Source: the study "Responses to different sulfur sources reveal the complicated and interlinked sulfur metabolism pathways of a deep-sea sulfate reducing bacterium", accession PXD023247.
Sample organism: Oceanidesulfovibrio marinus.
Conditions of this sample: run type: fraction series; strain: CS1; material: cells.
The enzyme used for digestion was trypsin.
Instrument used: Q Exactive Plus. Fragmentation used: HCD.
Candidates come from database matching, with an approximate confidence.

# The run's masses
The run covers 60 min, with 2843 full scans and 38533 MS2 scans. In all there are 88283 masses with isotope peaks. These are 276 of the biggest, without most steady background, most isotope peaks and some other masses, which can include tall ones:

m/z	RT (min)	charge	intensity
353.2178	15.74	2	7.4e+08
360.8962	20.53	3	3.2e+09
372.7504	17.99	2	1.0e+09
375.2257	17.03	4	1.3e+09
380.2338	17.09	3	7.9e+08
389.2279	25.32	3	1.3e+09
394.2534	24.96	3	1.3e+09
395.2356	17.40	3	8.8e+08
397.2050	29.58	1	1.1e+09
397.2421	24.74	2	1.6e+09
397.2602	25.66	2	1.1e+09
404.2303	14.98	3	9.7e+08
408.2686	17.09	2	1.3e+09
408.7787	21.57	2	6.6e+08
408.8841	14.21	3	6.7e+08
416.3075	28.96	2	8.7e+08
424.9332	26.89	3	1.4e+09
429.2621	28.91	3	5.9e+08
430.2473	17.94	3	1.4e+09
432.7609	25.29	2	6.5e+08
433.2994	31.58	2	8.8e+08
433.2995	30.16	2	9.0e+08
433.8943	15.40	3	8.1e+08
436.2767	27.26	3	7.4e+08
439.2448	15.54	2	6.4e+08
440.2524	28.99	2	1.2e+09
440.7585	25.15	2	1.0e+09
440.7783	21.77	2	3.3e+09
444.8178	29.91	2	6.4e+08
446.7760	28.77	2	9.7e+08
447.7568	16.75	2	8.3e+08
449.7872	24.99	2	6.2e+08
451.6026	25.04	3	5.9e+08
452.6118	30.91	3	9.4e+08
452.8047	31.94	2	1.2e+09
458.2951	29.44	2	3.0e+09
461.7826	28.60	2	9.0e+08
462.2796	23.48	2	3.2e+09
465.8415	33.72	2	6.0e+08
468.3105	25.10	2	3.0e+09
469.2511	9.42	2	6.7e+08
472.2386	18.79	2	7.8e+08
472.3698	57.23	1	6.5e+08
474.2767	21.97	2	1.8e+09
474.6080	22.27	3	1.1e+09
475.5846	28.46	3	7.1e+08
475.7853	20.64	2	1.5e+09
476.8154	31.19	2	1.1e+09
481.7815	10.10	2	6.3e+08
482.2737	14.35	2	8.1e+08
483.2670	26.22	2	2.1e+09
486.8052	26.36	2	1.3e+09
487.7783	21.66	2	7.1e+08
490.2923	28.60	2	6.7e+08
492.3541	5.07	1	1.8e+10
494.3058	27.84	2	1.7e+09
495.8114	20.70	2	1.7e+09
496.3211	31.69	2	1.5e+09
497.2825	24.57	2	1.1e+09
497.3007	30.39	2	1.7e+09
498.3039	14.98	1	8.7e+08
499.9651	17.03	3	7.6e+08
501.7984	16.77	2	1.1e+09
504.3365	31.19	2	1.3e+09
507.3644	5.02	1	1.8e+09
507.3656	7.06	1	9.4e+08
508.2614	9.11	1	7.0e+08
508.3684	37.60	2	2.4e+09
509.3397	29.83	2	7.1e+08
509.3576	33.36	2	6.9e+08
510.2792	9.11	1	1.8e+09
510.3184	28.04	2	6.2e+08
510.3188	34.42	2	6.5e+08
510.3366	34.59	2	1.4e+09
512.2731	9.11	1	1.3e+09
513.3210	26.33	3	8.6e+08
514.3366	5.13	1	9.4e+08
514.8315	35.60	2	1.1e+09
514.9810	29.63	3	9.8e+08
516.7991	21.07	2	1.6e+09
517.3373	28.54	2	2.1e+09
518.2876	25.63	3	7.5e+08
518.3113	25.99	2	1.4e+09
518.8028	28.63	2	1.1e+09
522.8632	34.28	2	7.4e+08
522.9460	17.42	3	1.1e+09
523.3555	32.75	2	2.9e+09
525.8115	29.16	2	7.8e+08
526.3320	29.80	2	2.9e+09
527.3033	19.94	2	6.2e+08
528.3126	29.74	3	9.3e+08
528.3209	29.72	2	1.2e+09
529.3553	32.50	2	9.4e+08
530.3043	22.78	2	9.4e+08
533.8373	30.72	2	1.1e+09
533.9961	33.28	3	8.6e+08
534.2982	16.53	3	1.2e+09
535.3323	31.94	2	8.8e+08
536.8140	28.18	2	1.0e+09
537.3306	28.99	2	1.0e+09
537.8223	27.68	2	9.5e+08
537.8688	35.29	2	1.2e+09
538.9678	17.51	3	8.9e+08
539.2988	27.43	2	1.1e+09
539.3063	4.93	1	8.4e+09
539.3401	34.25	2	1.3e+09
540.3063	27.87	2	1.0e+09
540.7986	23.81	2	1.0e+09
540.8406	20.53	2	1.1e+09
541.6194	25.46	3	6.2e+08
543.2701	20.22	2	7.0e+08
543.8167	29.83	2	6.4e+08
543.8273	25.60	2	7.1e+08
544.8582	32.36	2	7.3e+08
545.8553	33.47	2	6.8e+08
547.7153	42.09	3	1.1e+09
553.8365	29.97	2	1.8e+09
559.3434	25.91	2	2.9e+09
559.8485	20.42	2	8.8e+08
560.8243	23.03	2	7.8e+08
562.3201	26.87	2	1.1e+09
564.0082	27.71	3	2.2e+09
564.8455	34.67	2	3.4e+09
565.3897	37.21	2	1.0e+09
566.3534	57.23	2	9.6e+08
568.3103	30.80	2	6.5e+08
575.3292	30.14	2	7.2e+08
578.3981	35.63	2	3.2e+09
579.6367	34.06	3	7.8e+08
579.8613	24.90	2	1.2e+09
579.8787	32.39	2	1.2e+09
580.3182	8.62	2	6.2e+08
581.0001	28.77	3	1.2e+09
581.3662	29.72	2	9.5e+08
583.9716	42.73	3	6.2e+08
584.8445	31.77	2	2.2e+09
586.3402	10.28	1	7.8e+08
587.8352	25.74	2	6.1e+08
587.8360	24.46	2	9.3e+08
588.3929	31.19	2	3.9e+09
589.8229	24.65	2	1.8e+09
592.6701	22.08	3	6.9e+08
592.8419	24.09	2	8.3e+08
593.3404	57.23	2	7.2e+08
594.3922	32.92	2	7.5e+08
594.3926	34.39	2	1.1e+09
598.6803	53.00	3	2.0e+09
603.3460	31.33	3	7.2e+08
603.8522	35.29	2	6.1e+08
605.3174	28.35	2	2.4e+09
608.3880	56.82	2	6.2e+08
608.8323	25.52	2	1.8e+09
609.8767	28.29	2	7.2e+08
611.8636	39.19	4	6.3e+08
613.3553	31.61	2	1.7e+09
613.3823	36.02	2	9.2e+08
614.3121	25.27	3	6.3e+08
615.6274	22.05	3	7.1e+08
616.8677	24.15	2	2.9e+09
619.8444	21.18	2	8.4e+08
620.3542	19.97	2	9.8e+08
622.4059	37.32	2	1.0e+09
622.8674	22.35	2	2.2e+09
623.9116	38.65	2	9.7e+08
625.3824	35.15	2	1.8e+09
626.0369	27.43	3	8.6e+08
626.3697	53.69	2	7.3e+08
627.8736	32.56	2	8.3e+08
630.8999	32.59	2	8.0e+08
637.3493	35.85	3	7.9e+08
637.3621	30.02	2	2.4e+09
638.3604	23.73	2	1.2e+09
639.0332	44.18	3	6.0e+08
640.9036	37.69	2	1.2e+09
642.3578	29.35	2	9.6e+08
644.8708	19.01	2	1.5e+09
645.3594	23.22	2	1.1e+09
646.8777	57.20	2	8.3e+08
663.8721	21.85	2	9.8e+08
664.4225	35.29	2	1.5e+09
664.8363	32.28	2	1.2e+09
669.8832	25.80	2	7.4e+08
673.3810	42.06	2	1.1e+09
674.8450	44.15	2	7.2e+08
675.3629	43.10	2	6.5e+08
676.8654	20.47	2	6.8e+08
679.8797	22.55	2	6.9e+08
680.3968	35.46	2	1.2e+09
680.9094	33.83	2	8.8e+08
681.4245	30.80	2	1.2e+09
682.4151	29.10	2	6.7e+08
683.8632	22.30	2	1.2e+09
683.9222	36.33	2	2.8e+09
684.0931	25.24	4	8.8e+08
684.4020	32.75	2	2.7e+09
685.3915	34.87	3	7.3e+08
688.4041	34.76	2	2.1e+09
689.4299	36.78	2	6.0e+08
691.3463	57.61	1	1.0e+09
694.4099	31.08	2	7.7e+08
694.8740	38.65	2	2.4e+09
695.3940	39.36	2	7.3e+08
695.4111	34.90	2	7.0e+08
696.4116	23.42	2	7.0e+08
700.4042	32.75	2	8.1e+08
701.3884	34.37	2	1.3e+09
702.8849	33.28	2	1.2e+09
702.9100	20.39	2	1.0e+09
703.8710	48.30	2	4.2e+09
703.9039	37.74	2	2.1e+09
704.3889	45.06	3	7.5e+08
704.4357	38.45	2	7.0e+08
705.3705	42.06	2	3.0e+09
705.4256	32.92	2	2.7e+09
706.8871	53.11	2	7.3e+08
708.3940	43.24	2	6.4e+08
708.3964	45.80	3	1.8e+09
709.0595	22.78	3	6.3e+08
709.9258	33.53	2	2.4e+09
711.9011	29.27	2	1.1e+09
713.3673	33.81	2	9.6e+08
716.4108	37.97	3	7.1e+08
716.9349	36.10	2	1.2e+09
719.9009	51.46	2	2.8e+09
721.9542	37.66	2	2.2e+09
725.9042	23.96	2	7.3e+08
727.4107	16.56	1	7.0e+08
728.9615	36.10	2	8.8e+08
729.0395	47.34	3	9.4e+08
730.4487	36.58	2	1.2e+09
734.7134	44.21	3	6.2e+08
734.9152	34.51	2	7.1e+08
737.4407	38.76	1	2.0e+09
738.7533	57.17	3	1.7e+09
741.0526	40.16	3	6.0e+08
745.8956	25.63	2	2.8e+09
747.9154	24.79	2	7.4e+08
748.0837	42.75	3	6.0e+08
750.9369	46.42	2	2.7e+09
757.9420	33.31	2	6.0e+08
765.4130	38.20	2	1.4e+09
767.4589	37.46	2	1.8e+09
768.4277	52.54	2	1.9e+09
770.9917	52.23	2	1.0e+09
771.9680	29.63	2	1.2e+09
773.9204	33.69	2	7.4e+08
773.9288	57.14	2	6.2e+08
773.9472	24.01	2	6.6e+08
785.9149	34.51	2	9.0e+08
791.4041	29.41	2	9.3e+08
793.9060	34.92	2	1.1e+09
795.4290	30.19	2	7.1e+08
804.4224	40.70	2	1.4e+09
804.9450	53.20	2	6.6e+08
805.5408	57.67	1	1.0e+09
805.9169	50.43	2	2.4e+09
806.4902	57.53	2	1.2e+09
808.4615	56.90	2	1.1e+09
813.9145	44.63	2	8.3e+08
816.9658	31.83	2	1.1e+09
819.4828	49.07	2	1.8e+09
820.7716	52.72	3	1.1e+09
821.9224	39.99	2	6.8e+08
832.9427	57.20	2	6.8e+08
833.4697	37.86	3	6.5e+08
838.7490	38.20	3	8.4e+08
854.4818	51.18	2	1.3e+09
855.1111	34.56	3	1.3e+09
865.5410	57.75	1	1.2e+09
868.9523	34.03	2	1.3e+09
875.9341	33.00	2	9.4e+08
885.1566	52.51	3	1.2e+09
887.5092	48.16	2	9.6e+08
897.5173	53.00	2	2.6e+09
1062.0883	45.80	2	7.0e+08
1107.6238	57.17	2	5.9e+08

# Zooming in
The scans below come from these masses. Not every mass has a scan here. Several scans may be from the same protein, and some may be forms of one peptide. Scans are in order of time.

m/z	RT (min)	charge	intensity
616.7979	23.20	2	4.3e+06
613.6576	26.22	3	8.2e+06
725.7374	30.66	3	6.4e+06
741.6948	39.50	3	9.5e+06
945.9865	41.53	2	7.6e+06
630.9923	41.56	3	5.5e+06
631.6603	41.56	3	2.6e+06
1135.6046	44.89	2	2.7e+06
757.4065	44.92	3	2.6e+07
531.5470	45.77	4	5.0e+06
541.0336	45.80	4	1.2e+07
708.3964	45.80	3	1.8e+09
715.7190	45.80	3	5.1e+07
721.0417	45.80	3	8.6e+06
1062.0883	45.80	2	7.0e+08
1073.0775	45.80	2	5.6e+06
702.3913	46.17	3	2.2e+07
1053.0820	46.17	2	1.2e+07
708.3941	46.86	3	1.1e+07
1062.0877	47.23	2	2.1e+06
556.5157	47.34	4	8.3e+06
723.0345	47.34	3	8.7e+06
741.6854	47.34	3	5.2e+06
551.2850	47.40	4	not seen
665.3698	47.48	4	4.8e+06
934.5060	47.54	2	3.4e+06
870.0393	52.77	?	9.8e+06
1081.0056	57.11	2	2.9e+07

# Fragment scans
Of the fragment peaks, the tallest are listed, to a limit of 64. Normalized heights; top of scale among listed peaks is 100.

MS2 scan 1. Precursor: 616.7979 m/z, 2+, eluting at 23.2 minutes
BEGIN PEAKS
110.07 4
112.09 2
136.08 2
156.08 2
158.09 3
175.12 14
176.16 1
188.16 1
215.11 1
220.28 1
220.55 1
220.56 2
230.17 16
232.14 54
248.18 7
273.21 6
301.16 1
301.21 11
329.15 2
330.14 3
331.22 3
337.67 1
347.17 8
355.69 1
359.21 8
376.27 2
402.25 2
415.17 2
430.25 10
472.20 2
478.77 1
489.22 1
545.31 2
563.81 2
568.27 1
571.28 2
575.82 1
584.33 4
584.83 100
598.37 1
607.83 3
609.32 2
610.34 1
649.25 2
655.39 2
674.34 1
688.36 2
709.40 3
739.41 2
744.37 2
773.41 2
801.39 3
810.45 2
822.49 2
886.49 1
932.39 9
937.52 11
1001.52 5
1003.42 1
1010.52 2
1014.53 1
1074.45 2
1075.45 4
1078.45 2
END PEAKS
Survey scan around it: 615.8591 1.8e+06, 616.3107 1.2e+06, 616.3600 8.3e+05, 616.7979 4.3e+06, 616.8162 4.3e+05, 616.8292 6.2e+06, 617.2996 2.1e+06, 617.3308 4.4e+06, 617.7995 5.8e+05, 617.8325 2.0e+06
Marked peaks:
immonium R-NH3 112.09
y1-NH3 158.09
y1 175.12
cleaved tag 230.17
a1 273.21
b1 301.21
y3-NH3 415.17
y4-NH3 472.20
y4 489.22
y5 649.25
b4 744.37
b5 801.39
y7 932.39
Shortlist:
* [TMT6plex]-APWC[Carbamidomethyl]GPC[Carbamidomethyl]R, probability 0.75

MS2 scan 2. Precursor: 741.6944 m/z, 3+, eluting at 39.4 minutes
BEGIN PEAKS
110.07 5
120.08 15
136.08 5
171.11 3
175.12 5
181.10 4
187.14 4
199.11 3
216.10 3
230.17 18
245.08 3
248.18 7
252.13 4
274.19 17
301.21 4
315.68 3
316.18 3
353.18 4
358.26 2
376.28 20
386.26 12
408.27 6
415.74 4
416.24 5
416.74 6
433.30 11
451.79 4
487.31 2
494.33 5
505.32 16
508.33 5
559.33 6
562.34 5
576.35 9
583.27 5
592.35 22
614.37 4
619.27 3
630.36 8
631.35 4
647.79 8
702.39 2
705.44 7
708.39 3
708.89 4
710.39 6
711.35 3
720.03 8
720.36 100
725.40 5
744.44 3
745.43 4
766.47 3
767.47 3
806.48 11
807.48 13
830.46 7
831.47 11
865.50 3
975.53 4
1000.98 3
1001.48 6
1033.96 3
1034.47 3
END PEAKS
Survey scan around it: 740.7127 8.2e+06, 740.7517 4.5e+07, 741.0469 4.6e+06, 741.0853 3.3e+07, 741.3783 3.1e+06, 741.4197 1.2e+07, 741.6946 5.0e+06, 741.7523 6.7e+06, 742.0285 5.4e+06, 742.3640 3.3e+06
Marked peaks:
immonium Y 136.08
cleaved tag 230.17
b1 301.21
y1-H2O 358.26
y1 376.28
y2 433.30
y3 562.34
y8^2+ 583.27
y9^2+ 647.79
precursor-CH4SO^3+ 720.36
y4 725.40
b7-CH4SO 865.50
Shortlist:
* [TMT6plex]-AM[Oxidation]GPVIDEMASEYEGK[TMT6plex], carrying a sodium ion in place of a proton (+21.982 Da) at an undetermined site, probability 0.30
* [TMT6plex]-AMGPVIDEM[Oxidation]ASEYEGK[TMT6plex], carrying a sodium ion in place of a proton (+21.982 Da) at an undetermined site, probability 0.10
Too few site-determining ions to place the modification firmly.

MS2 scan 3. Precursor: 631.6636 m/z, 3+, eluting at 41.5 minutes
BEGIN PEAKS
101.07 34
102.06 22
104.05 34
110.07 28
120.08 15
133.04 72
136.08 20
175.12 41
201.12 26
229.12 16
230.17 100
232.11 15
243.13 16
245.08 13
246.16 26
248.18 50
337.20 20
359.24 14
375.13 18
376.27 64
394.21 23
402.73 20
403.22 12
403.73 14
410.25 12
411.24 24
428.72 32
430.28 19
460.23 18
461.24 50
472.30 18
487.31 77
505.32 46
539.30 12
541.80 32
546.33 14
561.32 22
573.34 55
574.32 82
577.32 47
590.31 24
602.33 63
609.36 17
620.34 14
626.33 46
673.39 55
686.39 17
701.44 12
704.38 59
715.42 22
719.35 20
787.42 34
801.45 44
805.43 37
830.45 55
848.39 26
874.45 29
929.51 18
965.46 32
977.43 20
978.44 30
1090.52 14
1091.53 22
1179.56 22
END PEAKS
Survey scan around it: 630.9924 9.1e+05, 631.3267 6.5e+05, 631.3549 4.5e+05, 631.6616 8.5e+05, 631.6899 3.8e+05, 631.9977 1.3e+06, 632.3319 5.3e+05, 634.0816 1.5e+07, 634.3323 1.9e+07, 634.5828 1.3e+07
Marked peaks:
immonium Q 101.07
immonium E 102.06
immonium C(cam) 133.04
y1 175.12
cleaved tag 230.17
y2 246.16
y3 359.24
y4 430.28
b2 461.24
a3 546.33
b3 574.32
y5 590.31
b4 673.39
y6 719.35
b5 801.45
y7 848.39
y8 977.43
y8 isotope 978.44
y9 1090.52
y9 isotope 1091.53
Shortlist:
* [TMT6plex]-AC[Carbamidomethyl]LVQLEEEC[Carbamidomethyl]ALAR at M+2, probability 0.99

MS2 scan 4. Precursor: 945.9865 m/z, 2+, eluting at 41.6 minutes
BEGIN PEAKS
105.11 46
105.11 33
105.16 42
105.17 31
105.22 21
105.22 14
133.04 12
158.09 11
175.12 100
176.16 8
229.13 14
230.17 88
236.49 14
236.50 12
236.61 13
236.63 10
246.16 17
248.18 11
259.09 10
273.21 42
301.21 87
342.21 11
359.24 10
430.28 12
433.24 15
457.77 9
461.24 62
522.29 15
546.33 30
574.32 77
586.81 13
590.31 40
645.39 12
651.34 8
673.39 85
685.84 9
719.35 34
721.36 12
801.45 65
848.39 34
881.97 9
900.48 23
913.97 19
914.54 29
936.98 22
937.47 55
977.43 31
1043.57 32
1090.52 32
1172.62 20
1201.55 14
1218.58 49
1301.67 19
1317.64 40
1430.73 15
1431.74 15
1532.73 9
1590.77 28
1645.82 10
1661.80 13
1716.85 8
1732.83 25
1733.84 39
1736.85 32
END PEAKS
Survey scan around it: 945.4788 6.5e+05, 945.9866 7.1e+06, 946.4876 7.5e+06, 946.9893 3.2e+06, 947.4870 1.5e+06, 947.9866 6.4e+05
Marked peaks:
immonium C(cam) 133.04
y1-NH3 158.09
y1 175.12
y2-NH3 229.13
cleaved tag 230.17
y2 246.16
int EE 259.09
a1 273.21
b1 301.21
y3-NH3 342.21
y3 359.24
y4 430.28
a2 433.24
b2 461.24
a3 546.33
b3 574.32
y5 590.31
a4 645.39
b4 673.39
y6 719.35
b5 801.45
y7 848.39
b6 914.54
precursor-H2O^2+ 936.98
precursor-NH3^2+ 937.47
y8 977.43
b7 1043.57
y9 1090.52
b8 1172.62
y10-NH3 1201.55
y10 1218.58
b9 1301.67
y11 1317.64
y12 1430.73
y12 isotope 1431.74
b11 1532.73
y13 1590.77
b12 1645.82
b13 1716.85
Shortlist:
* [TMT6plex]-AC[Carbamidomethyl]LVQLEEEC[Carbamidomethyl]ALAR, probability 0.99

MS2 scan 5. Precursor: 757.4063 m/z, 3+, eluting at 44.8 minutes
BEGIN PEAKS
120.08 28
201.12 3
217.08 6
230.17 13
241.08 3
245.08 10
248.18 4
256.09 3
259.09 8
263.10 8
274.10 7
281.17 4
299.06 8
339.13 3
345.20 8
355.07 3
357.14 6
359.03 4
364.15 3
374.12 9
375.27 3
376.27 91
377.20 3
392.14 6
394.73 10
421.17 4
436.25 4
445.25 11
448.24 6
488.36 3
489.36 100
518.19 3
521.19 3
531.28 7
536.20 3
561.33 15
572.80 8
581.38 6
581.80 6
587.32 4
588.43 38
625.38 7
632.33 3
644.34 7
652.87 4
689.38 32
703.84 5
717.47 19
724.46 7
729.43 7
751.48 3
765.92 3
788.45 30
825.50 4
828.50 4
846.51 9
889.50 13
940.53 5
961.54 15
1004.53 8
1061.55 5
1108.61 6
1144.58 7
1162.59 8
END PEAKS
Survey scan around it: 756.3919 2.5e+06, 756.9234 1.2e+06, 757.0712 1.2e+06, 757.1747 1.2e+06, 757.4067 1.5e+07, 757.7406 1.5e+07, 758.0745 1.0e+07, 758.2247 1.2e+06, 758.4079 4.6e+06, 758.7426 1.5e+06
Marked peaks:
immonium F 120.08
int VT 201.12
int TD 217.08
cleaved tag 230.17
int EE-H2O 241.08
int DE 245.08
int TDG-H2O 256.09
int EE 259.09
int FD 263.10
int TDG 274.10
int TFD 364.15
int DEE 374.12
y1 376.27
b1 377.20
int FDE 392.14
int DGTF 421.17
b2 448.24
y2 489.36
int FDEE 521.19
b3 561.33
y3 588.43
b4-CH4SO 625.38
b4 689.38
y4 717.47
b5-CH4SO 724.46
b5 788.45
b6-CH4SO 825.50
y5-H2O 828.50
y5 846.51
b6 889.50
b7-CH4SO 940.53
y6 961.54
b7 1004.53
b8 1061.55
y7 1108.61
b9-H2O 1144.58
b9 1162.59
Shortlist:
* [TMT6plex]-M[Oxidation]ALQVTDGTFDEEVLK[TMT6plex], probability 0.99

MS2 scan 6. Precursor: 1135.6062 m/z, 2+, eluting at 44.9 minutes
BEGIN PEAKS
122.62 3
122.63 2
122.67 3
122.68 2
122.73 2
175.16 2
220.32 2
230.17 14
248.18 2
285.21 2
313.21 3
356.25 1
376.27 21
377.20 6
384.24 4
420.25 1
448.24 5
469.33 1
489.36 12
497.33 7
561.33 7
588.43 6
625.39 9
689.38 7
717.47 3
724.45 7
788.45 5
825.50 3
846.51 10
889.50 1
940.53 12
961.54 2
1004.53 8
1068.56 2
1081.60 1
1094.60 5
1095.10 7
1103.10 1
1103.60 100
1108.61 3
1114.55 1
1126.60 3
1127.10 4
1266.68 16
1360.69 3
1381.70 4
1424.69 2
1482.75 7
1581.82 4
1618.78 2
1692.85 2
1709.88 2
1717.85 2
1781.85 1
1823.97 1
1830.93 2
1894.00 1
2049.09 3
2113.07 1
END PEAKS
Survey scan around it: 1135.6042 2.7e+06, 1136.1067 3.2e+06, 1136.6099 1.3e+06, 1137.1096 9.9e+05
Same neutral mass as scan 5, in a different charge state and at about the same time. Shared peaks include that scan's b7, y1, y2, y3, y4, y5, y6 and y7.
Marked peaks:
cleaved tag 230.17
y1 376.27
b1 377.20
b2-CH4SO 384.24
a2 420.25
b2 448.24
y2 489.36
b3-CH4SO 497.33
b3 561.33
y3 588.43
b4-CH4SO 625.39
b4 689.38
y4 717.47
b5-CH4SO 724.45
b5 788.45
b6-CH4SO 825.50
y5 846.51
b6 889.50
b7-CH4SO 940.53
y6 961.54
b7 1004.53
precursor-CH4SO^2+ 1103.60
y7 1108.61
precursor-H2O^2+ 1126.60
precursor-NH3^2+ 1127.10
y9 1266.68
b11-CH4SO 1360.69
y10 1381.70
b11 1424.69
y11 1482.75
y12 1581.82
b13-CH4SO 1618.78
y13-NH3 1692.85
y13 1709.88
b14-CH4SO 1717.85
b14 1781.85
b15-CH4SO 1830.93
y15 1894.00
Shortlist:
* [TMT6plex]-M[Oxidation]ALQVTDGTFDEEVLK[TMT6plex], probability 0.99

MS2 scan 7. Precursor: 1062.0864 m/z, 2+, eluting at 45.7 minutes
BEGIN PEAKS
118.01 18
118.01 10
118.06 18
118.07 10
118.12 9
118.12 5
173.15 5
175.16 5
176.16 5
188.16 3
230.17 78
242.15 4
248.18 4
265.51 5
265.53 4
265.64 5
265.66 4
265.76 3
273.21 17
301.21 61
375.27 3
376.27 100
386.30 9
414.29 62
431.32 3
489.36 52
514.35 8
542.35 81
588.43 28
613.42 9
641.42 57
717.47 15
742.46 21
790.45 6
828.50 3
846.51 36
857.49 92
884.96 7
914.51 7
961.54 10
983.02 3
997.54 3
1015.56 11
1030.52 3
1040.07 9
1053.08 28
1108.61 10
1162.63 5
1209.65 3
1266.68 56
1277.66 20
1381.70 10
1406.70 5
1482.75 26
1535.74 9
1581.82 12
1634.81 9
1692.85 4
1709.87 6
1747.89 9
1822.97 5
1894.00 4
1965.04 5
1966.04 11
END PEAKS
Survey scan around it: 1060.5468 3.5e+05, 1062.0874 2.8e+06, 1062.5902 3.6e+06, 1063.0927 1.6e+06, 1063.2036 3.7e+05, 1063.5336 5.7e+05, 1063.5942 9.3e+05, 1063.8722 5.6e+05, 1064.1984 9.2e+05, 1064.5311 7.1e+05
Against scan 5, the neutral mass is about 147.04 Da lighter. Shared peaks include that scan's y1, y2, y3, y4, y5, y6 and y7. Shifted by that mass: that scan's b2 to 301.21 (b1 here), b3 to 414.29 (b2 here), b4 to 542.35 (b3 here), b5 to 641.42 (b4 here), b6 to 742.46 (b5 here).
Marked peaks:
cleaved tag 230.17
int LQ 242.15
a1 273.21
b1 301.21
y1 376.27
a2 386.30
b2 414.29
y2 489.36
a3 514.35
b3 542.35
y3 588.43
a4 613.42
b4 641.42
y4 717.47
b5 742.46
y5-H2O 828.50
y5 846.51
b6 857.49
b7 914.51
y6 961.54
b8-H2O 997.54
b8 1015.56
precursor-H2O^2+ 1053.08
y7 1108.61
b9 1162.63
y8 1209.65
y9 1266.68
b10 1277.66
y10 1381.70
b11 1406.70
y11 1482.75
b12 1535.74
y12 1581.82
b13 1634.81
y13-NH3 1692.85
y13 1709.87
b14 1747.89
y14 1822.97
Shortlist:
* [TMT6plex]-ALQVTDGTFDEEVLK[TMT6plex], probability 0.99

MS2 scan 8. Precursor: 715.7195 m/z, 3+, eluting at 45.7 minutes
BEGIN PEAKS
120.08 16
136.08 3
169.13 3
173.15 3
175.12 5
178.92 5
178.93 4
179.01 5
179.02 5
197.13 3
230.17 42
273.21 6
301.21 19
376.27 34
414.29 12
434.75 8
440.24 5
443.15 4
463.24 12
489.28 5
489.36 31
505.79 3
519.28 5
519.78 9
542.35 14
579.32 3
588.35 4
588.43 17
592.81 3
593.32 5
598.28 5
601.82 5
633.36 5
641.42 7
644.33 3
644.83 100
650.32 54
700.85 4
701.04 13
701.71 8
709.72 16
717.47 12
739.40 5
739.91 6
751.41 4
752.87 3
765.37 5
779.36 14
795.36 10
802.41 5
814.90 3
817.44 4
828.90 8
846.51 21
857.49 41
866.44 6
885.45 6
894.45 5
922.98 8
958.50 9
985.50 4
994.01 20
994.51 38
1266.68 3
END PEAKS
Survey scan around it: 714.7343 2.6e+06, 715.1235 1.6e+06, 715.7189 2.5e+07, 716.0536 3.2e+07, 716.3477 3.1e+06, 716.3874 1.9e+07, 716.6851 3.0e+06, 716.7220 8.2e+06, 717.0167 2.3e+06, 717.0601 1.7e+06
Compared with scan 7, the neutral mass is about 21.98 Da heavier. Shared peaks include that scan's b3, b4, y1, y2, y3, y4, y5 and y9.
Marked peaks:
immonium F 120.08
cleaved tag 230.17
a1 273.21
b1 301.21
y1 376.27
b2 414.29
int D[Cation:Na]GTF 443.15
y2 489.36
b3 542.35
y3 588.43
b4 641.42
precursor-H2O^3+ 709.72
y4 717.47
y11^2+ 752.87
y12^2+ 802.41
y5 846.51
y13^2+ 866.44
y14^2+ 922.98
y9 1266.68
Shortlist:
* [TMT6plex]-ALQVTDGTFDEEVLK[TMT6plex] and a sodium ion in place of a proton (+21.982 Da), position not fixed by the fragments, probability 0.90

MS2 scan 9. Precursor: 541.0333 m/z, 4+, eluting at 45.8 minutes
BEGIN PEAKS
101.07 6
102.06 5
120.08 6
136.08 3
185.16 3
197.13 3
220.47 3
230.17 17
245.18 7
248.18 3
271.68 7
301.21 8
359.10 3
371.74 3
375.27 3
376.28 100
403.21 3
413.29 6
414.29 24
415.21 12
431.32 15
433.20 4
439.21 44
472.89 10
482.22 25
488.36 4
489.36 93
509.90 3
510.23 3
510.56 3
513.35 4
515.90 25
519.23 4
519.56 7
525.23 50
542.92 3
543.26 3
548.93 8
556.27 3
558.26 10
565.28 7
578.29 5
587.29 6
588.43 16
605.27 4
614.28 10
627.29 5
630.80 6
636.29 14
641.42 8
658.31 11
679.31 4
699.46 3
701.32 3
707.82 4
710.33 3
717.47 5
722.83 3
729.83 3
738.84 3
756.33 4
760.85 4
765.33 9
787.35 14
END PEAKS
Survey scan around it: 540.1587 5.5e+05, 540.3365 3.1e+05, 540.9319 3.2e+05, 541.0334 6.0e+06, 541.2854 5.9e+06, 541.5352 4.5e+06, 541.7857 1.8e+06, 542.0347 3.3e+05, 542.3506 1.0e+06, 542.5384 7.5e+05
Compared with scan 7, the neutral mass is about 37.95 Da heavier. Recurring here: that scan's b1, b2, b4, y1, y2, y3 and y4.
Marked peaks:
immonium Q 101.07
immonium E 102.06
immonium F 120.08
cleaved tag 230.17
y2^2+ 245.18
b1 301.21
y1 376.28
b2 414.29
y2 489.36
y3 588.43
b4 641.42
y4-H2O 699.46
y10-H2O^2+ 701.32
y10^2+ 710.33
y4 717.47
y11^2+ 760.85
Shortlist:
* [TMT6plex]-ALQVTDGTFDEEVLK[TMT6plex] with a calcium ion in place of two protons (+37.947 Da); the site is not settled, probability 0.90

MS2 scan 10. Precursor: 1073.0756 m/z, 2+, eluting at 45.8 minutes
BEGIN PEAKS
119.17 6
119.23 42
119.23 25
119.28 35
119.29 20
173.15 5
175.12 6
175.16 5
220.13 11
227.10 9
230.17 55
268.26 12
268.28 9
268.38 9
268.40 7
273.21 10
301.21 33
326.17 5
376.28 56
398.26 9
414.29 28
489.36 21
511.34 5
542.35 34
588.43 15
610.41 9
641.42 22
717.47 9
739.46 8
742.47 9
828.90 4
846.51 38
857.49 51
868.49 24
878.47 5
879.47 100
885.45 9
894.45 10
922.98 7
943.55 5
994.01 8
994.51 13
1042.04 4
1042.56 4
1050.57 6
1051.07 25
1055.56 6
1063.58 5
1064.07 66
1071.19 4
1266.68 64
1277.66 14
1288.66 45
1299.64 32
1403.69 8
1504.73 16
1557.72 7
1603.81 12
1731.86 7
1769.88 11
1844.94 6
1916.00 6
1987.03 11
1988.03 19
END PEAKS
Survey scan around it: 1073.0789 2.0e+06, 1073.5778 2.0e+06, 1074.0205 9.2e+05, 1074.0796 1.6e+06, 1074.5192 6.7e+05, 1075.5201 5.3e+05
Same neutral mass as scan 8, in a different charge state and at about the same time. The peaks in common include that scan's b4, y1, y2, y3, y4, y5, y9 and y14^2+.
Marked peaks:
cleaved tag 230.17
a1 273.21
b1 301.21
y1 376.28
b2 414.29
y2 489.36
b3 542.35
y3 588.43
b4 641.42
y4 717.47
b5 742.47
y5 846.51
b6 879.47
y14^2+ 922.98
precursor-H2O^2+ 1064.07
y9 1266.68
b10 1299.64
y10 1403.69
y11 1504.73
b12 1557.72
y12 1603.81
y13 1731.86
b14 1769.88
y14 1844.94
Shortlist:
* [TMT6plex]-ALQVTDGTFDEEVLK[TMT6plex] + a sodium ion in place of a proton (+21.982 Da) (site open), probability 0.90

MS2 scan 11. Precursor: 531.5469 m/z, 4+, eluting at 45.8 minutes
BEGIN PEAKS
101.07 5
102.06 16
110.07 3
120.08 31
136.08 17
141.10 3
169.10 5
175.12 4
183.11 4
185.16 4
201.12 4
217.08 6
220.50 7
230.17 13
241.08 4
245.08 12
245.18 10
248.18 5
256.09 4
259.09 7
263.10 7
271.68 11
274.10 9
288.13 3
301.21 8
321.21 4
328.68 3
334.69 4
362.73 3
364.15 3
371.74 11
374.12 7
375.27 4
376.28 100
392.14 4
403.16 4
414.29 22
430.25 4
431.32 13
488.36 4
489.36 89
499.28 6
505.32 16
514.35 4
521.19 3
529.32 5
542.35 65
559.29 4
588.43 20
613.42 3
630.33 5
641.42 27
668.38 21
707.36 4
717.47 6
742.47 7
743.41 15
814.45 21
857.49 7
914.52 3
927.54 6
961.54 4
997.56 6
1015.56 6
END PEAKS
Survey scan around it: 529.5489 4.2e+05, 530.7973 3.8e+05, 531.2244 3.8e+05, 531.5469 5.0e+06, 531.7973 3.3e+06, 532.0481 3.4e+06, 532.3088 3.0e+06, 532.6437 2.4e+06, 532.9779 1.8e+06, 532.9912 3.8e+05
Same neutral mass as scan 7, at another charge and at about the same time. Shared peaks include scan 7's b6, b7, b8, y1, y2, y3, y4 and y6.
Marked peaks:
immonium Q 101.07
immonium E 102.06
immonium F 120.08
int VT-H2O 183.11
int VT 201.12
int TD 217.08
cleaved tag 230.17
int EE-H2O 241.08
int DE 245.08
y2^2+ 245.18
int TDG-H2O 256.09
int EE 259.09
int FD 263.10
int TDG 274.10
b1 301.21
int TFD 364.15
int DEE 374.12
y1 376.28
int FDE 392.14
b2 414.29
y2 489.36
a3 514.35
int FDEE 521.19
b3 542.35
y3 588.43
a4 613.42
b4 641.42
y4 717.47
b5 742.47
b6 857.49
b7 914.52
y6 961.54
b8-H2O 997.56
b8 1015.56
Shortlist:
* [TMT6plex]-ALQVTDGTFDEEVLK[TMT6plex], probability 0.99
Probably co-isolated: [TMT6plex]-ADIVDAIYEK[TMT6plex]/3 at m/z 532.31, with y2 505.32, b3 529.32, y3 668.38, b5 743.41, b6 814.45, b7 927.54

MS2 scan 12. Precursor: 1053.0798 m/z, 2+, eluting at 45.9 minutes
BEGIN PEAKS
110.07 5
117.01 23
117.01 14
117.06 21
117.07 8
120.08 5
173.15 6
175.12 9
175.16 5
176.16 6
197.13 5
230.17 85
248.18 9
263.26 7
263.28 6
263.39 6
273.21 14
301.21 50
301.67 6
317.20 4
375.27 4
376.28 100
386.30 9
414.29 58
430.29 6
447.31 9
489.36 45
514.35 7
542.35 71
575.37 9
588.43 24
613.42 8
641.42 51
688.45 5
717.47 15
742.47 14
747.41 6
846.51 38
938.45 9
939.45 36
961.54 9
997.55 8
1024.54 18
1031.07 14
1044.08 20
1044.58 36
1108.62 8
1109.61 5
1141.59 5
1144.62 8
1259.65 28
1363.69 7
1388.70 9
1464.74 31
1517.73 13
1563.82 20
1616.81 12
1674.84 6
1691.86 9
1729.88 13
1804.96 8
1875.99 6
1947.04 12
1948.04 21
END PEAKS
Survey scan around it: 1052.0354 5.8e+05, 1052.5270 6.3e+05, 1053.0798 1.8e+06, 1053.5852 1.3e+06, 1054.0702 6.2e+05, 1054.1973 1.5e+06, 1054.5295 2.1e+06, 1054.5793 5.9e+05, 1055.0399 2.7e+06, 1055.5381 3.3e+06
Relative to scan 7, the neutral mass is about 18.01 Da lighter. The peaks in common include that scan's b4, b5, y1, y2, y3, y4, y5 and y6. Moved by the same mass: that scan's b8 to 997.55, b9 to 1144.62, b10 to 1259.65, b11 to 1388.70, b12 to 1517.73.
Marked peaks:
immonium F 120.08
cleaved tag 230.17
a1 273.21
b1 301.21
y1 376.28
a2 386.30
b2 414.29
y2 489.36
a3 514.35
b3 542.35
y3 588.43
a4 613.42
b4 641.42
y4 717.47
b5 742.47
y5 846.51
y6 961.54
b8 997.55
precursor-H2O^2+ 1044.08
precursor-H2O^2+ isotope 1044.58
b9 1144.62
b10 1259.65
y10 1363.69
b11 1388.70
y11 1464.74
b12 1517.73
y12 1563.82
b13 1616.81
y13-NH3 1674.84
y13 1691.86
b14 1729.88
y14 1804.96
Shortlist:
* [TMT6plex]-ALQVTDGT[Dehydrated]FDEEVLK[TMT6plex], probability 0.55
* [TMT6plex]-ALQVTD[Dehydrated]GTFDEEVLK[TMT6plex], probability 0.30
Too few site-determining ions to place the modification firmly.

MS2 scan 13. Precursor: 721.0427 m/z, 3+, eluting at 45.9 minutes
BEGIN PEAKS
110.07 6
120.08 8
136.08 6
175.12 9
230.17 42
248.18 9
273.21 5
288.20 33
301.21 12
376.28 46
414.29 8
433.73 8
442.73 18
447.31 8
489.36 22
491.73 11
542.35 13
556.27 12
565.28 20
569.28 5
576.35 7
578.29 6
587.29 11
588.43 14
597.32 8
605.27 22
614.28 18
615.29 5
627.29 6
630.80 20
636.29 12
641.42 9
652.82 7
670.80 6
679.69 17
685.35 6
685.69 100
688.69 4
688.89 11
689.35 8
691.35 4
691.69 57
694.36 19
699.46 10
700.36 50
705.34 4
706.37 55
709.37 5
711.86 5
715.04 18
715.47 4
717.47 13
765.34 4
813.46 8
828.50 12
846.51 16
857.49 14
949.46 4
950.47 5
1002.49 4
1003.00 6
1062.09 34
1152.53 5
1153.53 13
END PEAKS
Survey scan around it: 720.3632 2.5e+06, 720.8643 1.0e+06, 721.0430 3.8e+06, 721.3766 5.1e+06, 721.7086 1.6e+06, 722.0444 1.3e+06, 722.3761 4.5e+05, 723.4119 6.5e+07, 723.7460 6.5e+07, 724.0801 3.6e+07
Same neutral mass as scan 9, in a different charge state and at about the same time. Recurring here: scan 9's b1, b2, b4, y1, y2, y3 and y4.
Marked peaks:
immonium F 120.08
cleaved tag 230.17
a1 273.21
b1 301.21
y1 376.28
b2 414.29
y2 489.36
y6-NH3^2+ 491.73
b3 542.35
y3 588.43
b4 641.42
y9^2+ 652.82
y4-H2O 699.46
precursor-H2O^3+ 715.04
y4 717.47
y5-H2O 828.50
y5 846.51
b6 857.49
Shortlist:
* [TMT6plex]-ALQVTDGTFDEEVLK[TMT6plex] and a calcium ion in place of two protons (+37.947 Da), position not fixed by the fragments, probability 0.90

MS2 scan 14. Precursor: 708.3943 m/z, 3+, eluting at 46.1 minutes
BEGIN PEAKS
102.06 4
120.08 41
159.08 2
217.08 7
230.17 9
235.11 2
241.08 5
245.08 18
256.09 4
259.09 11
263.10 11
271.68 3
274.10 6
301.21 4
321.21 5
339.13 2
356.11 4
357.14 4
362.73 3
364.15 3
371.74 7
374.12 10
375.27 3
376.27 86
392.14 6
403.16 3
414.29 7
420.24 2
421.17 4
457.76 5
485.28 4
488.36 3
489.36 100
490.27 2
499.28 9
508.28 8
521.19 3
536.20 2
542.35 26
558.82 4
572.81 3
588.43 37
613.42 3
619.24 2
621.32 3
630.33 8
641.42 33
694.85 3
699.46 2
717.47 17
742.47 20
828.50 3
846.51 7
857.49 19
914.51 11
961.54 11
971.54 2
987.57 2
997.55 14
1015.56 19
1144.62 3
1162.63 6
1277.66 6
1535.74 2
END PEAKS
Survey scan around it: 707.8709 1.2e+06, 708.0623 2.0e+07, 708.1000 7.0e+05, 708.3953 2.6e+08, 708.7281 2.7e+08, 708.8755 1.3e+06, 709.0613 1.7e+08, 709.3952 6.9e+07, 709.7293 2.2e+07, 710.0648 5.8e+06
The same neutral mass as scan 11, in a different charge state and at about the same time. The peaks in common include scan 11's b6, b7, b8, y1, y2, y3, y4 and y6.
Marked peaks:
immonium E 102.06
immonium F 120.08
int GT 159.08
int TD 217.08
cleaved tag 230.17
int FD-CO 235.11
int EE-H2O 241.08
int DE 245.08
int TDG-H2O 256.09
int EE 259.09
int FD 263.10
int TDG 274.10
b1 301.21
int DEE-H2O 356.11
int TFD 364.15
int DEE 374.12
y1 376.27
int FDE 392.14
b2 414.29
int DGTF 421.17
y2 489.36
int FDEE 521.19
b3 542.35
y3 588.43
a4 613.42
b4 641.42
y4-H2O 699.46
y4 717.47
b5 742.47
y5-H2O 828.50
y5 846.51
b6 857.49
b7 914.51
y6 961.54
a8 987.57
b8-H2O 997.55
b8 1015.56
b9-H2O 1144.62
b9 1162.63
b10 1277.66
b12 1535.74
Shortlist:
* [TMT6plex]-ALQVTDGTFDEEVLK[TMT6plex], probability 0.99

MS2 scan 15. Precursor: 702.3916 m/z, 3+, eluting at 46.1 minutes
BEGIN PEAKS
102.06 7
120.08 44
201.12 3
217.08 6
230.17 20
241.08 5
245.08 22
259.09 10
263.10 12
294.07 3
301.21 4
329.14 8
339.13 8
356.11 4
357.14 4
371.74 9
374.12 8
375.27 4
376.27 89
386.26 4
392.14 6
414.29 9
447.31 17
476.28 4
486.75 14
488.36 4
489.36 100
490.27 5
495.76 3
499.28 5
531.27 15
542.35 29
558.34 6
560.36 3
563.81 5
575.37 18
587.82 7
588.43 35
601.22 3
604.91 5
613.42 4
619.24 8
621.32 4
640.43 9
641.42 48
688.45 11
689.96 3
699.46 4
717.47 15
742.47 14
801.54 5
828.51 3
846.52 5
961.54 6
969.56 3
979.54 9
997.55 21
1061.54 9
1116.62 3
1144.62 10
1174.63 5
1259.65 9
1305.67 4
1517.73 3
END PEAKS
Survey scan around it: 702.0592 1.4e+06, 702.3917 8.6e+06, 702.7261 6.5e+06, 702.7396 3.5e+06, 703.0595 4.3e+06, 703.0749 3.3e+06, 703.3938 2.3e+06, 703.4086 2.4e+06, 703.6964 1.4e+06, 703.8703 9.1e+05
Relative to scan 7, this peptide measures about 18.01 Da lighter. Recurring here: that scan's b4, b5, y1, y2, y3, y4, y5 and y6. Moved by the same mass: scan 7's b8 to 997.55, b9 to 1144.62, b10 to 1259.65, b12 to 1517.73.
Marked peaks:
immonium E 102.06
immonium F 120.08
int VT 201.12
int TD 217.08
cleaved tag 230.17
int EE-H2O 241.08
int DE 245.08
int EE 259.09
int FD 263.10
b1 301.21
int DEE-H2O 356.11
int TDGT[Dehydrated] 357.14
int DEE 374.12
y1 376.27
int FDE 392.14
b2 414.29
y2 489.36
b3 542.35
y8-NH3^2+ 587.82
y3 588.43
a4 613.42
b4 641.42
y4-H2O 699.46
y4 717.47
b5 742.47
y5-H2O 828.51
y5 846.52
y6 961.54
a8 969.56
b8-H2O 979.54
b8 997.55
a9 1116.62
b9 1144.62
y8-NH3 1174.63
b10 1259.65
b12 1517.73
Shortlist:
* [TMT6plex]-ALQVTDGT[Dehydrated]FDEEVLK[TMT6plex], probability 0.60
* [TMT6plex]-ALQVTD[Dehydrated]GTFDEEVLK[TMT6plex], probability 0.30
Too few site-determining ions to place the modification firmly.

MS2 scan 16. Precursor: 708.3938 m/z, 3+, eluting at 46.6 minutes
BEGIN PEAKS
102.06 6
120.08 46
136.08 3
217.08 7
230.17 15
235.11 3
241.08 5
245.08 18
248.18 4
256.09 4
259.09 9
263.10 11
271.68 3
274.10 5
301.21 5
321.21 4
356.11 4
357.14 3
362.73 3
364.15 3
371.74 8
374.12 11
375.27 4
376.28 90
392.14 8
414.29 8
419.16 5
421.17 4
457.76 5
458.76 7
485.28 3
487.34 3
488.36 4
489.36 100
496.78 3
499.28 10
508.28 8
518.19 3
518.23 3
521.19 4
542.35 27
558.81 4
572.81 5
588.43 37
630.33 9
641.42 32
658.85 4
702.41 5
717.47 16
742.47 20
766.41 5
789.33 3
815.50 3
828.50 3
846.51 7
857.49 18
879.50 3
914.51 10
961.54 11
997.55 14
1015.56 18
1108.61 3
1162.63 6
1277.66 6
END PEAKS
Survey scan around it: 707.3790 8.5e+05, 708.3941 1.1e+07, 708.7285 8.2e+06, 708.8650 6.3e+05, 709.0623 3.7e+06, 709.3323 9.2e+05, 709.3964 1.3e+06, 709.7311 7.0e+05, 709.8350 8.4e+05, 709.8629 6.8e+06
The same neutral mass as scan 11, in a different charge state. The peaks in common include scan 11's b6, b7, b8, y1, y2, y3, y4 and y6.
Marked peaks:
immonium E 102.06
immonium F 120.08
int TD 217.08
cleaved tag 230.17
int FD-CO 235.11
int EE-H2O 241.08
int DE 245.08
int TDG-H2O 256.09
int EE 259.09
int FD 263.10
int TDG 274.10
b1 301.21
int DEE-H2O 356.11
int TFD 364.15
int DEE 374.12
y1 376.28
int FDE 392.14
b2 414.29
int DGTF 421.17
y2 489.36
int FDEE 521.19
b3 542.35
y3 588.43
b4 641.42
y4 717.47
b5 742.47
y5-H2O 828.50
y5 846.51
b6 857.49
b7 914.51
y6 961.54
b8-H2O 997.55
b8 1015.56
y7 1108.61
b9 1162.63
b10 1277.66
Shortlist:
* [TMT6plex]-ALQVTDGTFDEEVLK[TMT6plex], probability 0.99

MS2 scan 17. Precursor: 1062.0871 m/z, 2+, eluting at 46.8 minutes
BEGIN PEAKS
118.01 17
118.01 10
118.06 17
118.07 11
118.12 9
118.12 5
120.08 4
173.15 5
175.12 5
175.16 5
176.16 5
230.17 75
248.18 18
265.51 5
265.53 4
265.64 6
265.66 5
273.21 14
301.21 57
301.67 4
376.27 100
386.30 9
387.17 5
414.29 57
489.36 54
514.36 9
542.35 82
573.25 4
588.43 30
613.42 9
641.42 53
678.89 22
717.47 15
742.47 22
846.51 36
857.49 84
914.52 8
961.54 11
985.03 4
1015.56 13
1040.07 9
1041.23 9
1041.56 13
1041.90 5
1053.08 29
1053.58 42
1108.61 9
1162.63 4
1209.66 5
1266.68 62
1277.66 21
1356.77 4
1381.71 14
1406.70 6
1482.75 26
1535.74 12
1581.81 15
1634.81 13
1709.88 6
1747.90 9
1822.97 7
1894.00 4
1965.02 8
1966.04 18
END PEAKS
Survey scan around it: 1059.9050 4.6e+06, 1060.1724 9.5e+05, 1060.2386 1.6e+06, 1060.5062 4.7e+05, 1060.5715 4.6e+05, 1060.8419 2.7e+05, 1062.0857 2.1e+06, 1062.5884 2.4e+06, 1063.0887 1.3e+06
The same neutral mass as scan 16, in a different charge state and at about the same time. Shared peaks include that scan's b10, y1, y2, y3, y4, y5, y6 and y7.
Marked peaks:
immonium F 120.08
cleaved tag 230.17
a1 273.21
b1 301.21
y1 376.27
a2 386.30
b2 414.29
y2 489.36
a3 514.36
b3 542.35
y3 588.43
a4 613.42
b4 641.42
y4 717.47
b5 742.47
y5 846.51
b6 857.49
b7 914.52
y6 961.54
b8 1015.56
precursor-H2O^2+ 1053.08
precursor-H2O^2+ isotope 1053.58
y7 1108.61
b9 1162.63
y8 1209.66
y9 1266.68
b10 1277.66
y10 1381.71
b11 1406.70
y11 1482.75
b12 1535.74
y12 1581.81
b13 1634.81
y13 1709.88
b14 1747.90
y14 1822.97
Shortlist:
* [TMT6plex]-ALQVTDGTFDEEVLK[TMT6plex], probability 0.99

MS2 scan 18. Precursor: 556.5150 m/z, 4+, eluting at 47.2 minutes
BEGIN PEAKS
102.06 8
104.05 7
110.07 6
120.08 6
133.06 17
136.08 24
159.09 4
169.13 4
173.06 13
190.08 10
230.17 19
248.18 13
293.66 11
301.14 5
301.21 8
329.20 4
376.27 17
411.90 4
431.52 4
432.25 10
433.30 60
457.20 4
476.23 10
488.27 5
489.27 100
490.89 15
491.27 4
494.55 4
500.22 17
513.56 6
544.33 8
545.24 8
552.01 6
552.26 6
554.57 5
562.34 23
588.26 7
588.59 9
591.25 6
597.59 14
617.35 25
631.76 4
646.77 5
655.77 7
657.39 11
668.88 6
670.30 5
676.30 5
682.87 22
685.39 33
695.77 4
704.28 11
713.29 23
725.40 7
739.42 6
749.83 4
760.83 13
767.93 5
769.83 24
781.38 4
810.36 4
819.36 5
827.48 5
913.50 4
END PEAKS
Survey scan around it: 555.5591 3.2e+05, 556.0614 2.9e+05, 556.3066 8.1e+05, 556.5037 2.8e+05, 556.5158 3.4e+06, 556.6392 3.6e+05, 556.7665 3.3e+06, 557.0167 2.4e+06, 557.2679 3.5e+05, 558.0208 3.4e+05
Marked peaks:
immonium E 102.06
immonium M 104.05
immonium Y 136.08
cleaved tag 230.17
b1 301.21
y1 376.27
b2 432.25
y2 433.30
b3 489.27
y3-H2O 544.33
precursor-H2O^4+ 552.01
precursor-NH3^4+ 552.26
y3 562.34
y8^2+ 591.25
y9-H2O^2+ 646.77
y9^2+ 655.77
a5 657.39
b5 685.39
y10-H2O^2+ 704.28
y10^2+ 713.29
y4 725.40
y11-H2O^2+ 760.83
y11^2+ 769.83
y12-H2O^2+ 810.36
y12^2+ 819.36
b7 913.50
Shortlist:
* [TMT6plex]-AMGPVIDEMASEYEGK[TMT6plex] and a calcium ion in place of two protons (+37.947 Da), position not fixed by the fragments, probability 0.90

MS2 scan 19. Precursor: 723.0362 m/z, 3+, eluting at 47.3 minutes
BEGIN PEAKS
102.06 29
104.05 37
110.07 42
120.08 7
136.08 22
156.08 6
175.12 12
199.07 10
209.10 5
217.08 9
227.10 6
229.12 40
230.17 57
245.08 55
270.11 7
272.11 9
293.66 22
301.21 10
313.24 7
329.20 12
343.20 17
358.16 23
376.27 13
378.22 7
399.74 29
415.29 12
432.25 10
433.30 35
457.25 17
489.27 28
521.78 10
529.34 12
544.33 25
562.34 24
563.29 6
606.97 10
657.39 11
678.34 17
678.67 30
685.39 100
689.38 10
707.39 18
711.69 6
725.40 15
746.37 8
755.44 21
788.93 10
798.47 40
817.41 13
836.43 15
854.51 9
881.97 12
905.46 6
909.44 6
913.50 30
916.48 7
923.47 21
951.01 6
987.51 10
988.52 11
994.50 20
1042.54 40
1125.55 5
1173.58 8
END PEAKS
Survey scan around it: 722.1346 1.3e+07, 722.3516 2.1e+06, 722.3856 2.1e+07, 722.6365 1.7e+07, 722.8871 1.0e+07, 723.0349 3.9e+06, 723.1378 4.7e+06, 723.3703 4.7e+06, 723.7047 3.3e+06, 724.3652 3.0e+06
Marked peaks: -
Shortlist: no confident match

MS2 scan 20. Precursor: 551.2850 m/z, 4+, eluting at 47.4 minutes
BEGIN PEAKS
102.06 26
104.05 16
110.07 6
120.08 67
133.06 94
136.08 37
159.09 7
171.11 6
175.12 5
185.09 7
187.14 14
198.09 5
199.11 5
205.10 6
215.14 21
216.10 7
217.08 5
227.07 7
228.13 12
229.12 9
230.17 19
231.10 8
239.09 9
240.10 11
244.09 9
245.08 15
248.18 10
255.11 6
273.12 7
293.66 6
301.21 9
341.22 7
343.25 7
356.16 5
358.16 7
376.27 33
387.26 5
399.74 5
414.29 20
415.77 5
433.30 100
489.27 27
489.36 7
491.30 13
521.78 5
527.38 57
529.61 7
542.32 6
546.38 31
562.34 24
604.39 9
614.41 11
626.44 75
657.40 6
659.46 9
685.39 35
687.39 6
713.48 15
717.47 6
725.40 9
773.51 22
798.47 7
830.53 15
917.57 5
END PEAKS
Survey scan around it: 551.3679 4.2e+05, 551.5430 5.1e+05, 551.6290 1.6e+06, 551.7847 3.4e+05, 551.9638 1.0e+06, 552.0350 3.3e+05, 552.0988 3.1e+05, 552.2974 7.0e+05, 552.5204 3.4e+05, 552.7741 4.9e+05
Marked peaks:
immonium E 102.06
immonium M 104.05
immonium Y 136.08
cleaved tag 230.17
b1 301.21
int IDE 358.16
y1 376.27
y2 433.30
b3 489.27
y3 562.34
a5 657.40
b5 685.39
y4 725.40
b6 798.47
Shortlist:
* [TMT6plex]-AMGPVIDEM[Oxidation]ASEYEGK[TMT6plex] at M+1, probability 0.90

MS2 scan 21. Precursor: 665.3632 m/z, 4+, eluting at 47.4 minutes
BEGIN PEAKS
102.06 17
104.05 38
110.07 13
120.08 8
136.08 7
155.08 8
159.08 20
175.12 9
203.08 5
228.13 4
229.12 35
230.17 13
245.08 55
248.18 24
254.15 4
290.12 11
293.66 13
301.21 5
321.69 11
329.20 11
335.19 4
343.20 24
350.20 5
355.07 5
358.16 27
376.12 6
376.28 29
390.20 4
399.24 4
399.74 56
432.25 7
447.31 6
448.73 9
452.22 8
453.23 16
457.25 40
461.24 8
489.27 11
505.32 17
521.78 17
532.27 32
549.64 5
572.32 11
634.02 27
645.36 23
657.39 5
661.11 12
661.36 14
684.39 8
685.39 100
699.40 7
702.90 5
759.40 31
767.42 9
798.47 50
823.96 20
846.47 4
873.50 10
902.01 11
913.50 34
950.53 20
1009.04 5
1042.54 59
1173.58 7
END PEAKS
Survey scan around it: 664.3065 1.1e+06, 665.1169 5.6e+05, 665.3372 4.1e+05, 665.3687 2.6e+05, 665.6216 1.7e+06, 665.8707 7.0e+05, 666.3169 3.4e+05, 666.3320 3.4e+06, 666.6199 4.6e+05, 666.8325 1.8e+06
Marked peaks:
immonium E 102.06
immonium M 104.05
immonium Y 136.08
cleaved tag 230.17
int GPV 254.15
b1 301.21
int IDE 358.16
y1 376.28
b2 432.25
b3 489.27
a5 657.39
b5 685.39
b6 798.47
b7 913.50
b8 1042.54
Shortlist:
* [TMT6plex]-AMGPVIDEM[Oxidation]ASEYEGK[TMT6plex]VK[TMT6plex] at M+1, probability 0.99

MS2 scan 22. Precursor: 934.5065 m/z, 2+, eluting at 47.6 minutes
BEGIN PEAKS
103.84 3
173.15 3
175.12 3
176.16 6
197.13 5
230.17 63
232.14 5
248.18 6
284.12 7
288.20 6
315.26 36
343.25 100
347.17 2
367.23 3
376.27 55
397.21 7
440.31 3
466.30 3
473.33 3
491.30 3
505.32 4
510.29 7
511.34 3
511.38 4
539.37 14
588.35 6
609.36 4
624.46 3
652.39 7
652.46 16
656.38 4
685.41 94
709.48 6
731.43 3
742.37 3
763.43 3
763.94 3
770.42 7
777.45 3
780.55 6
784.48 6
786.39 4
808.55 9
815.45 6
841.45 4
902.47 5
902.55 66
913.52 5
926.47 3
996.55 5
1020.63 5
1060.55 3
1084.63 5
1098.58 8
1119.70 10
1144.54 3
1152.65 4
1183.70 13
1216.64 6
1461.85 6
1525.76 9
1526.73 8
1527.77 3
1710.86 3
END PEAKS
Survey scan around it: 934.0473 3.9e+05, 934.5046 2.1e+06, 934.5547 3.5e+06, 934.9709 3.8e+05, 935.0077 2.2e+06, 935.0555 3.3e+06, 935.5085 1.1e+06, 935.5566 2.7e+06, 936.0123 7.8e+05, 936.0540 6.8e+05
Marked peaks:
cleaved tag 230.17
a1 315.26
b1 343.25
y1 376.27
b2 440.31
y2 505.32
y3 652.39
b4 656.38
b5 770.42
y4 815.45
y6 1098.58
y10 1525.76
Shortlist:
* [TMT6plex]-LPSENPWYFEK[TMT6plex], probability 0.99
Probably co-isolated: [TMT6plex]-LPVIGVM[Oxidation]EVPPDK[TMT6plex]/2 at m/z 934.55, with y2 491.30, b3 539.37, y3 588.35, b4 652.46, y4 685.41, b5 709.48, y5 784.48, b6 808.55, y6 913.52, y7 1060.55, b8 1084.63, b9 1183.70, y9 1216.64

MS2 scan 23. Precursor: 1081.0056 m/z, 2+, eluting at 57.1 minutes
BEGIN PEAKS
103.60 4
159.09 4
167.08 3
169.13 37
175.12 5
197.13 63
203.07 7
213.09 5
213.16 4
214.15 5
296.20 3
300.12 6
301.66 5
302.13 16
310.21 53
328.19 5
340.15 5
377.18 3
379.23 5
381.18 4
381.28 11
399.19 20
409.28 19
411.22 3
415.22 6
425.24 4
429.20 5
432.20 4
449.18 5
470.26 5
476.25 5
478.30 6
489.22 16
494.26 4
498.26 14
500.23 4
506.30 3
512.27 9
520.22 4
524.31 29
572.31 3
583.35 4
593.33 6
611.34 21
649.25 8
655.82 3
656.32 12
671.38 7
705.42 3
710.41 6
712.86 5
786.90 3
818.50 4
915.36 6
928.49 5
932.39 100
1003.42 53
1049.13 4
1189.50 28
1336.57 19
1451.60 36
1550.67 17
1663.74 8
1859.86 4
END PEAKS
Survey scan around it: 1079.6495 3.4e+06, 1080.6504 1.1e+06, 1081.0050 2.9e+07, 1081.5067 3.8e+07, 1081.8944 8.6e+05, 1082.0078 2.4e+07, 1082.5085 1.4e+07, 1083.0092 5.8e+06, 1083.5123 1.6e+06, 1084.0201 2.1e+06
Marked peaks:
immonium W 159.09
int VP-CO 169.13
y1 175.12
int VP 197.13
b2 203.07
int VL 213.16
int VPV 296.20
b3 302.13
int PVL 310.21
int LVD 328.19
b4-H2O 381.18
b4 399.19
int VPVL 409.28
int DVPV 411.22
y3 432.20
int DFW 449.18
a5 470.26
y4 489.22
b5 498.26
int DFWA 520.22
int PVLVD 524.31
a6 583.35
b6-H2O 593.33
b6 611.34
y5 649.25
int PVLVDF 671.38
b7 710.41
y7-NH3 915.36
y7 932.39
y8 1003.42
y9 1189.50
y10 1336.57
y11 1451.60
y12 1550.67
y13 1663.74
y15 1859.86
Shortlist:
* SDVPVLVDFWAPWC[Carbamidomethyl]GPC[Carbamidomethyl]R, probability 0.99

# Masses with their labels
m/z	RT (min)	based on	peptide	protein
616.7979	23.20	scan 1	[TMT6plex]-APWC[Carbamidomethyl]GPC[Carbamidomethyl]R (uncertain)	trxA, if the peptide is right
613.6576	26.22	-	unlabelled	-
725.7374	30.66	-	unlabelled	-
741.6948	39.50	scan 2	[TMT6plex]-AM[Oxidation]GPVIDEMASEYEGK[TMT6plex], carrying a sodium ion in place of a proton (+21.982 Da) at an undetermined site (only a guess)	trxA, if the peptide is right
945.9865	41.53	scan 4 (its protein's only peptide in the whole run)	[TMT6plex]-AC[Carbamidomethyl]LVQLEEEC[Carbamidomethyl]ALAR	Hpt domain-containing protein (A0A6P1ZEV8) (rests on one peptide)
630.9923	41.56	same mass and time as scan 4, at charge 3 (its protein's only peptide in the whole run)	[TMT6plex]-AC[Carbamidomethyl]LVQLEEEC[Carbamidomethyl]ALAR	Hpt domain-containing protein (A0A6P1ZEV8) (rests on one peptide)
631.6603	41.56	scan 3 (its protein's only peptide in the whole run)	[TMT6plex]-AC[Carbamidomethyl]LVQLEEEC[Carbamidomethyl]ALAR at M+2	Hpt domain-containing protein (A0A6P1ZEV8) (rests on one peptide)
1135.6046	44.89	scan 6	[TMT6plex]-M[Oxidation]ALQVTDGTFDEEVLK[TMT6plex]	trxA
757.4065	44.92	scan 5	[TMT6plex]-M[Oxidation]ALQVTDGTFDEEVLK[TMT6plex]	trxA
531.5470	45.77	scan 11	[TMT6plex]-ALQVTDGTFDEEVLK[TMT6plex]	trxA
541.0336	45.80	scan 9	[TMT6plex]-ALQVTDGTFDEEVLK[TMT6plex] plus a calcium ion in place of two protons (+37.947 Da), site not determined	trxA
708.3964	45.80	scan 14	[TMT6plex]-ALQVTDGTFDEEVLK[TMT6plex]	trxA
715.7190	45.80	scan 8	[TMT6plex]-ALQVTDGTFDEEVLK[TMT6plex] with a sodium ion in place of a proton (+21.982 Da) (unlocalised)	trxA
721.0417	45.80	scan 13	[TMT6plex]-ALQVTDGTFDEEVLK[TMT6plex] plus a calcium ion in place of two protons (+37.947 Da), site not determined	trxA
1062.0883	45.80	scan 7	[TMT6plex]-ALQVTDGTFDEEVLK[TMT6plex]	trxA
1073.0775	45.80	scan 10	[TMT6plex]-ALQVTDGTFDEEVLK[TMT6plex] with a sodium ion in place of a proton (+21.982 Da) (unlocalised)	trxA
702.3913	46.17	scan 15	[TMT6plex]-ALQVTDGT[Dehydrated]FDEEVLK[TMT6plex] (site uncertain)	trxA
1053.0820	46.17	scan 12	[TMT6plex]-ALQVTDGT[Dehydrated]FDEEVLK[TMT6plex] (site uncertain)	trxA
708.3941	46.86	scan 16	[TMT6plex]-ALQVTDGTFDEEVLK[TMT6plex]	trxA
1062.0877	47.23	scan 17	[TMT6plex]-ALQVTDGTFDEEVLK[TMT6plex]	trxA
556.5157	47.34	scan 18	[TMT6plex]-AMGPVIDEMASEYEGK[TMT6plex] with a calcium ion in place of two protons (+37.947 Da) (unlocalised)	trxA
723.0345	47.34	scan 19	unlabelled	-
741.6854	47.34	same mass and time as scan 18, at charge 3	[TMT6plex]-AMGPVIDEMASEYEGK[TMT6plex] + a calcium ion in place of two protons (+37.947 Da) (site open)	trxA
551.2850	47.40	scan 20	[TMT6plex]-AMGPVIDEM[Oxidation]ASEYEGK[TMT6plex] at M+1	trxA
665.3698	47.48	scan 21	[TMT6plex]-AMGPVIDEM[Oxidation]ASEYEGK[TMT6plex]VK[TMT6plex] at M+1	trxA
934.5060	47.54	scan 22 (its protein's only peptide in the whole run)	[TMT6plex]-LPSENPWYFEK[TMT6plex]	YcaO domain-containing protein (A0ABX6NKT8) (rests on one peptide)
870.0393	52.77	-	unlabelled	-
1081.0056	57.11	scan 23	SDVPVLVDFWAPWC[Carbamidomethyl]GPC[Carbamidomethyl]R	trxA

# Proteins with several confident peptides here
- Scans 5, 6, 7, 8, 9, 10, 11, 12, 13, 14, 15, 16, 17, 18, 20, 21 and 23: 5 peptides of Thioredoxin (trxA, A0A6P1ZII2). These scans cover residues 1-52 of its 106 residues. Scans 1 and 2 may belong here too.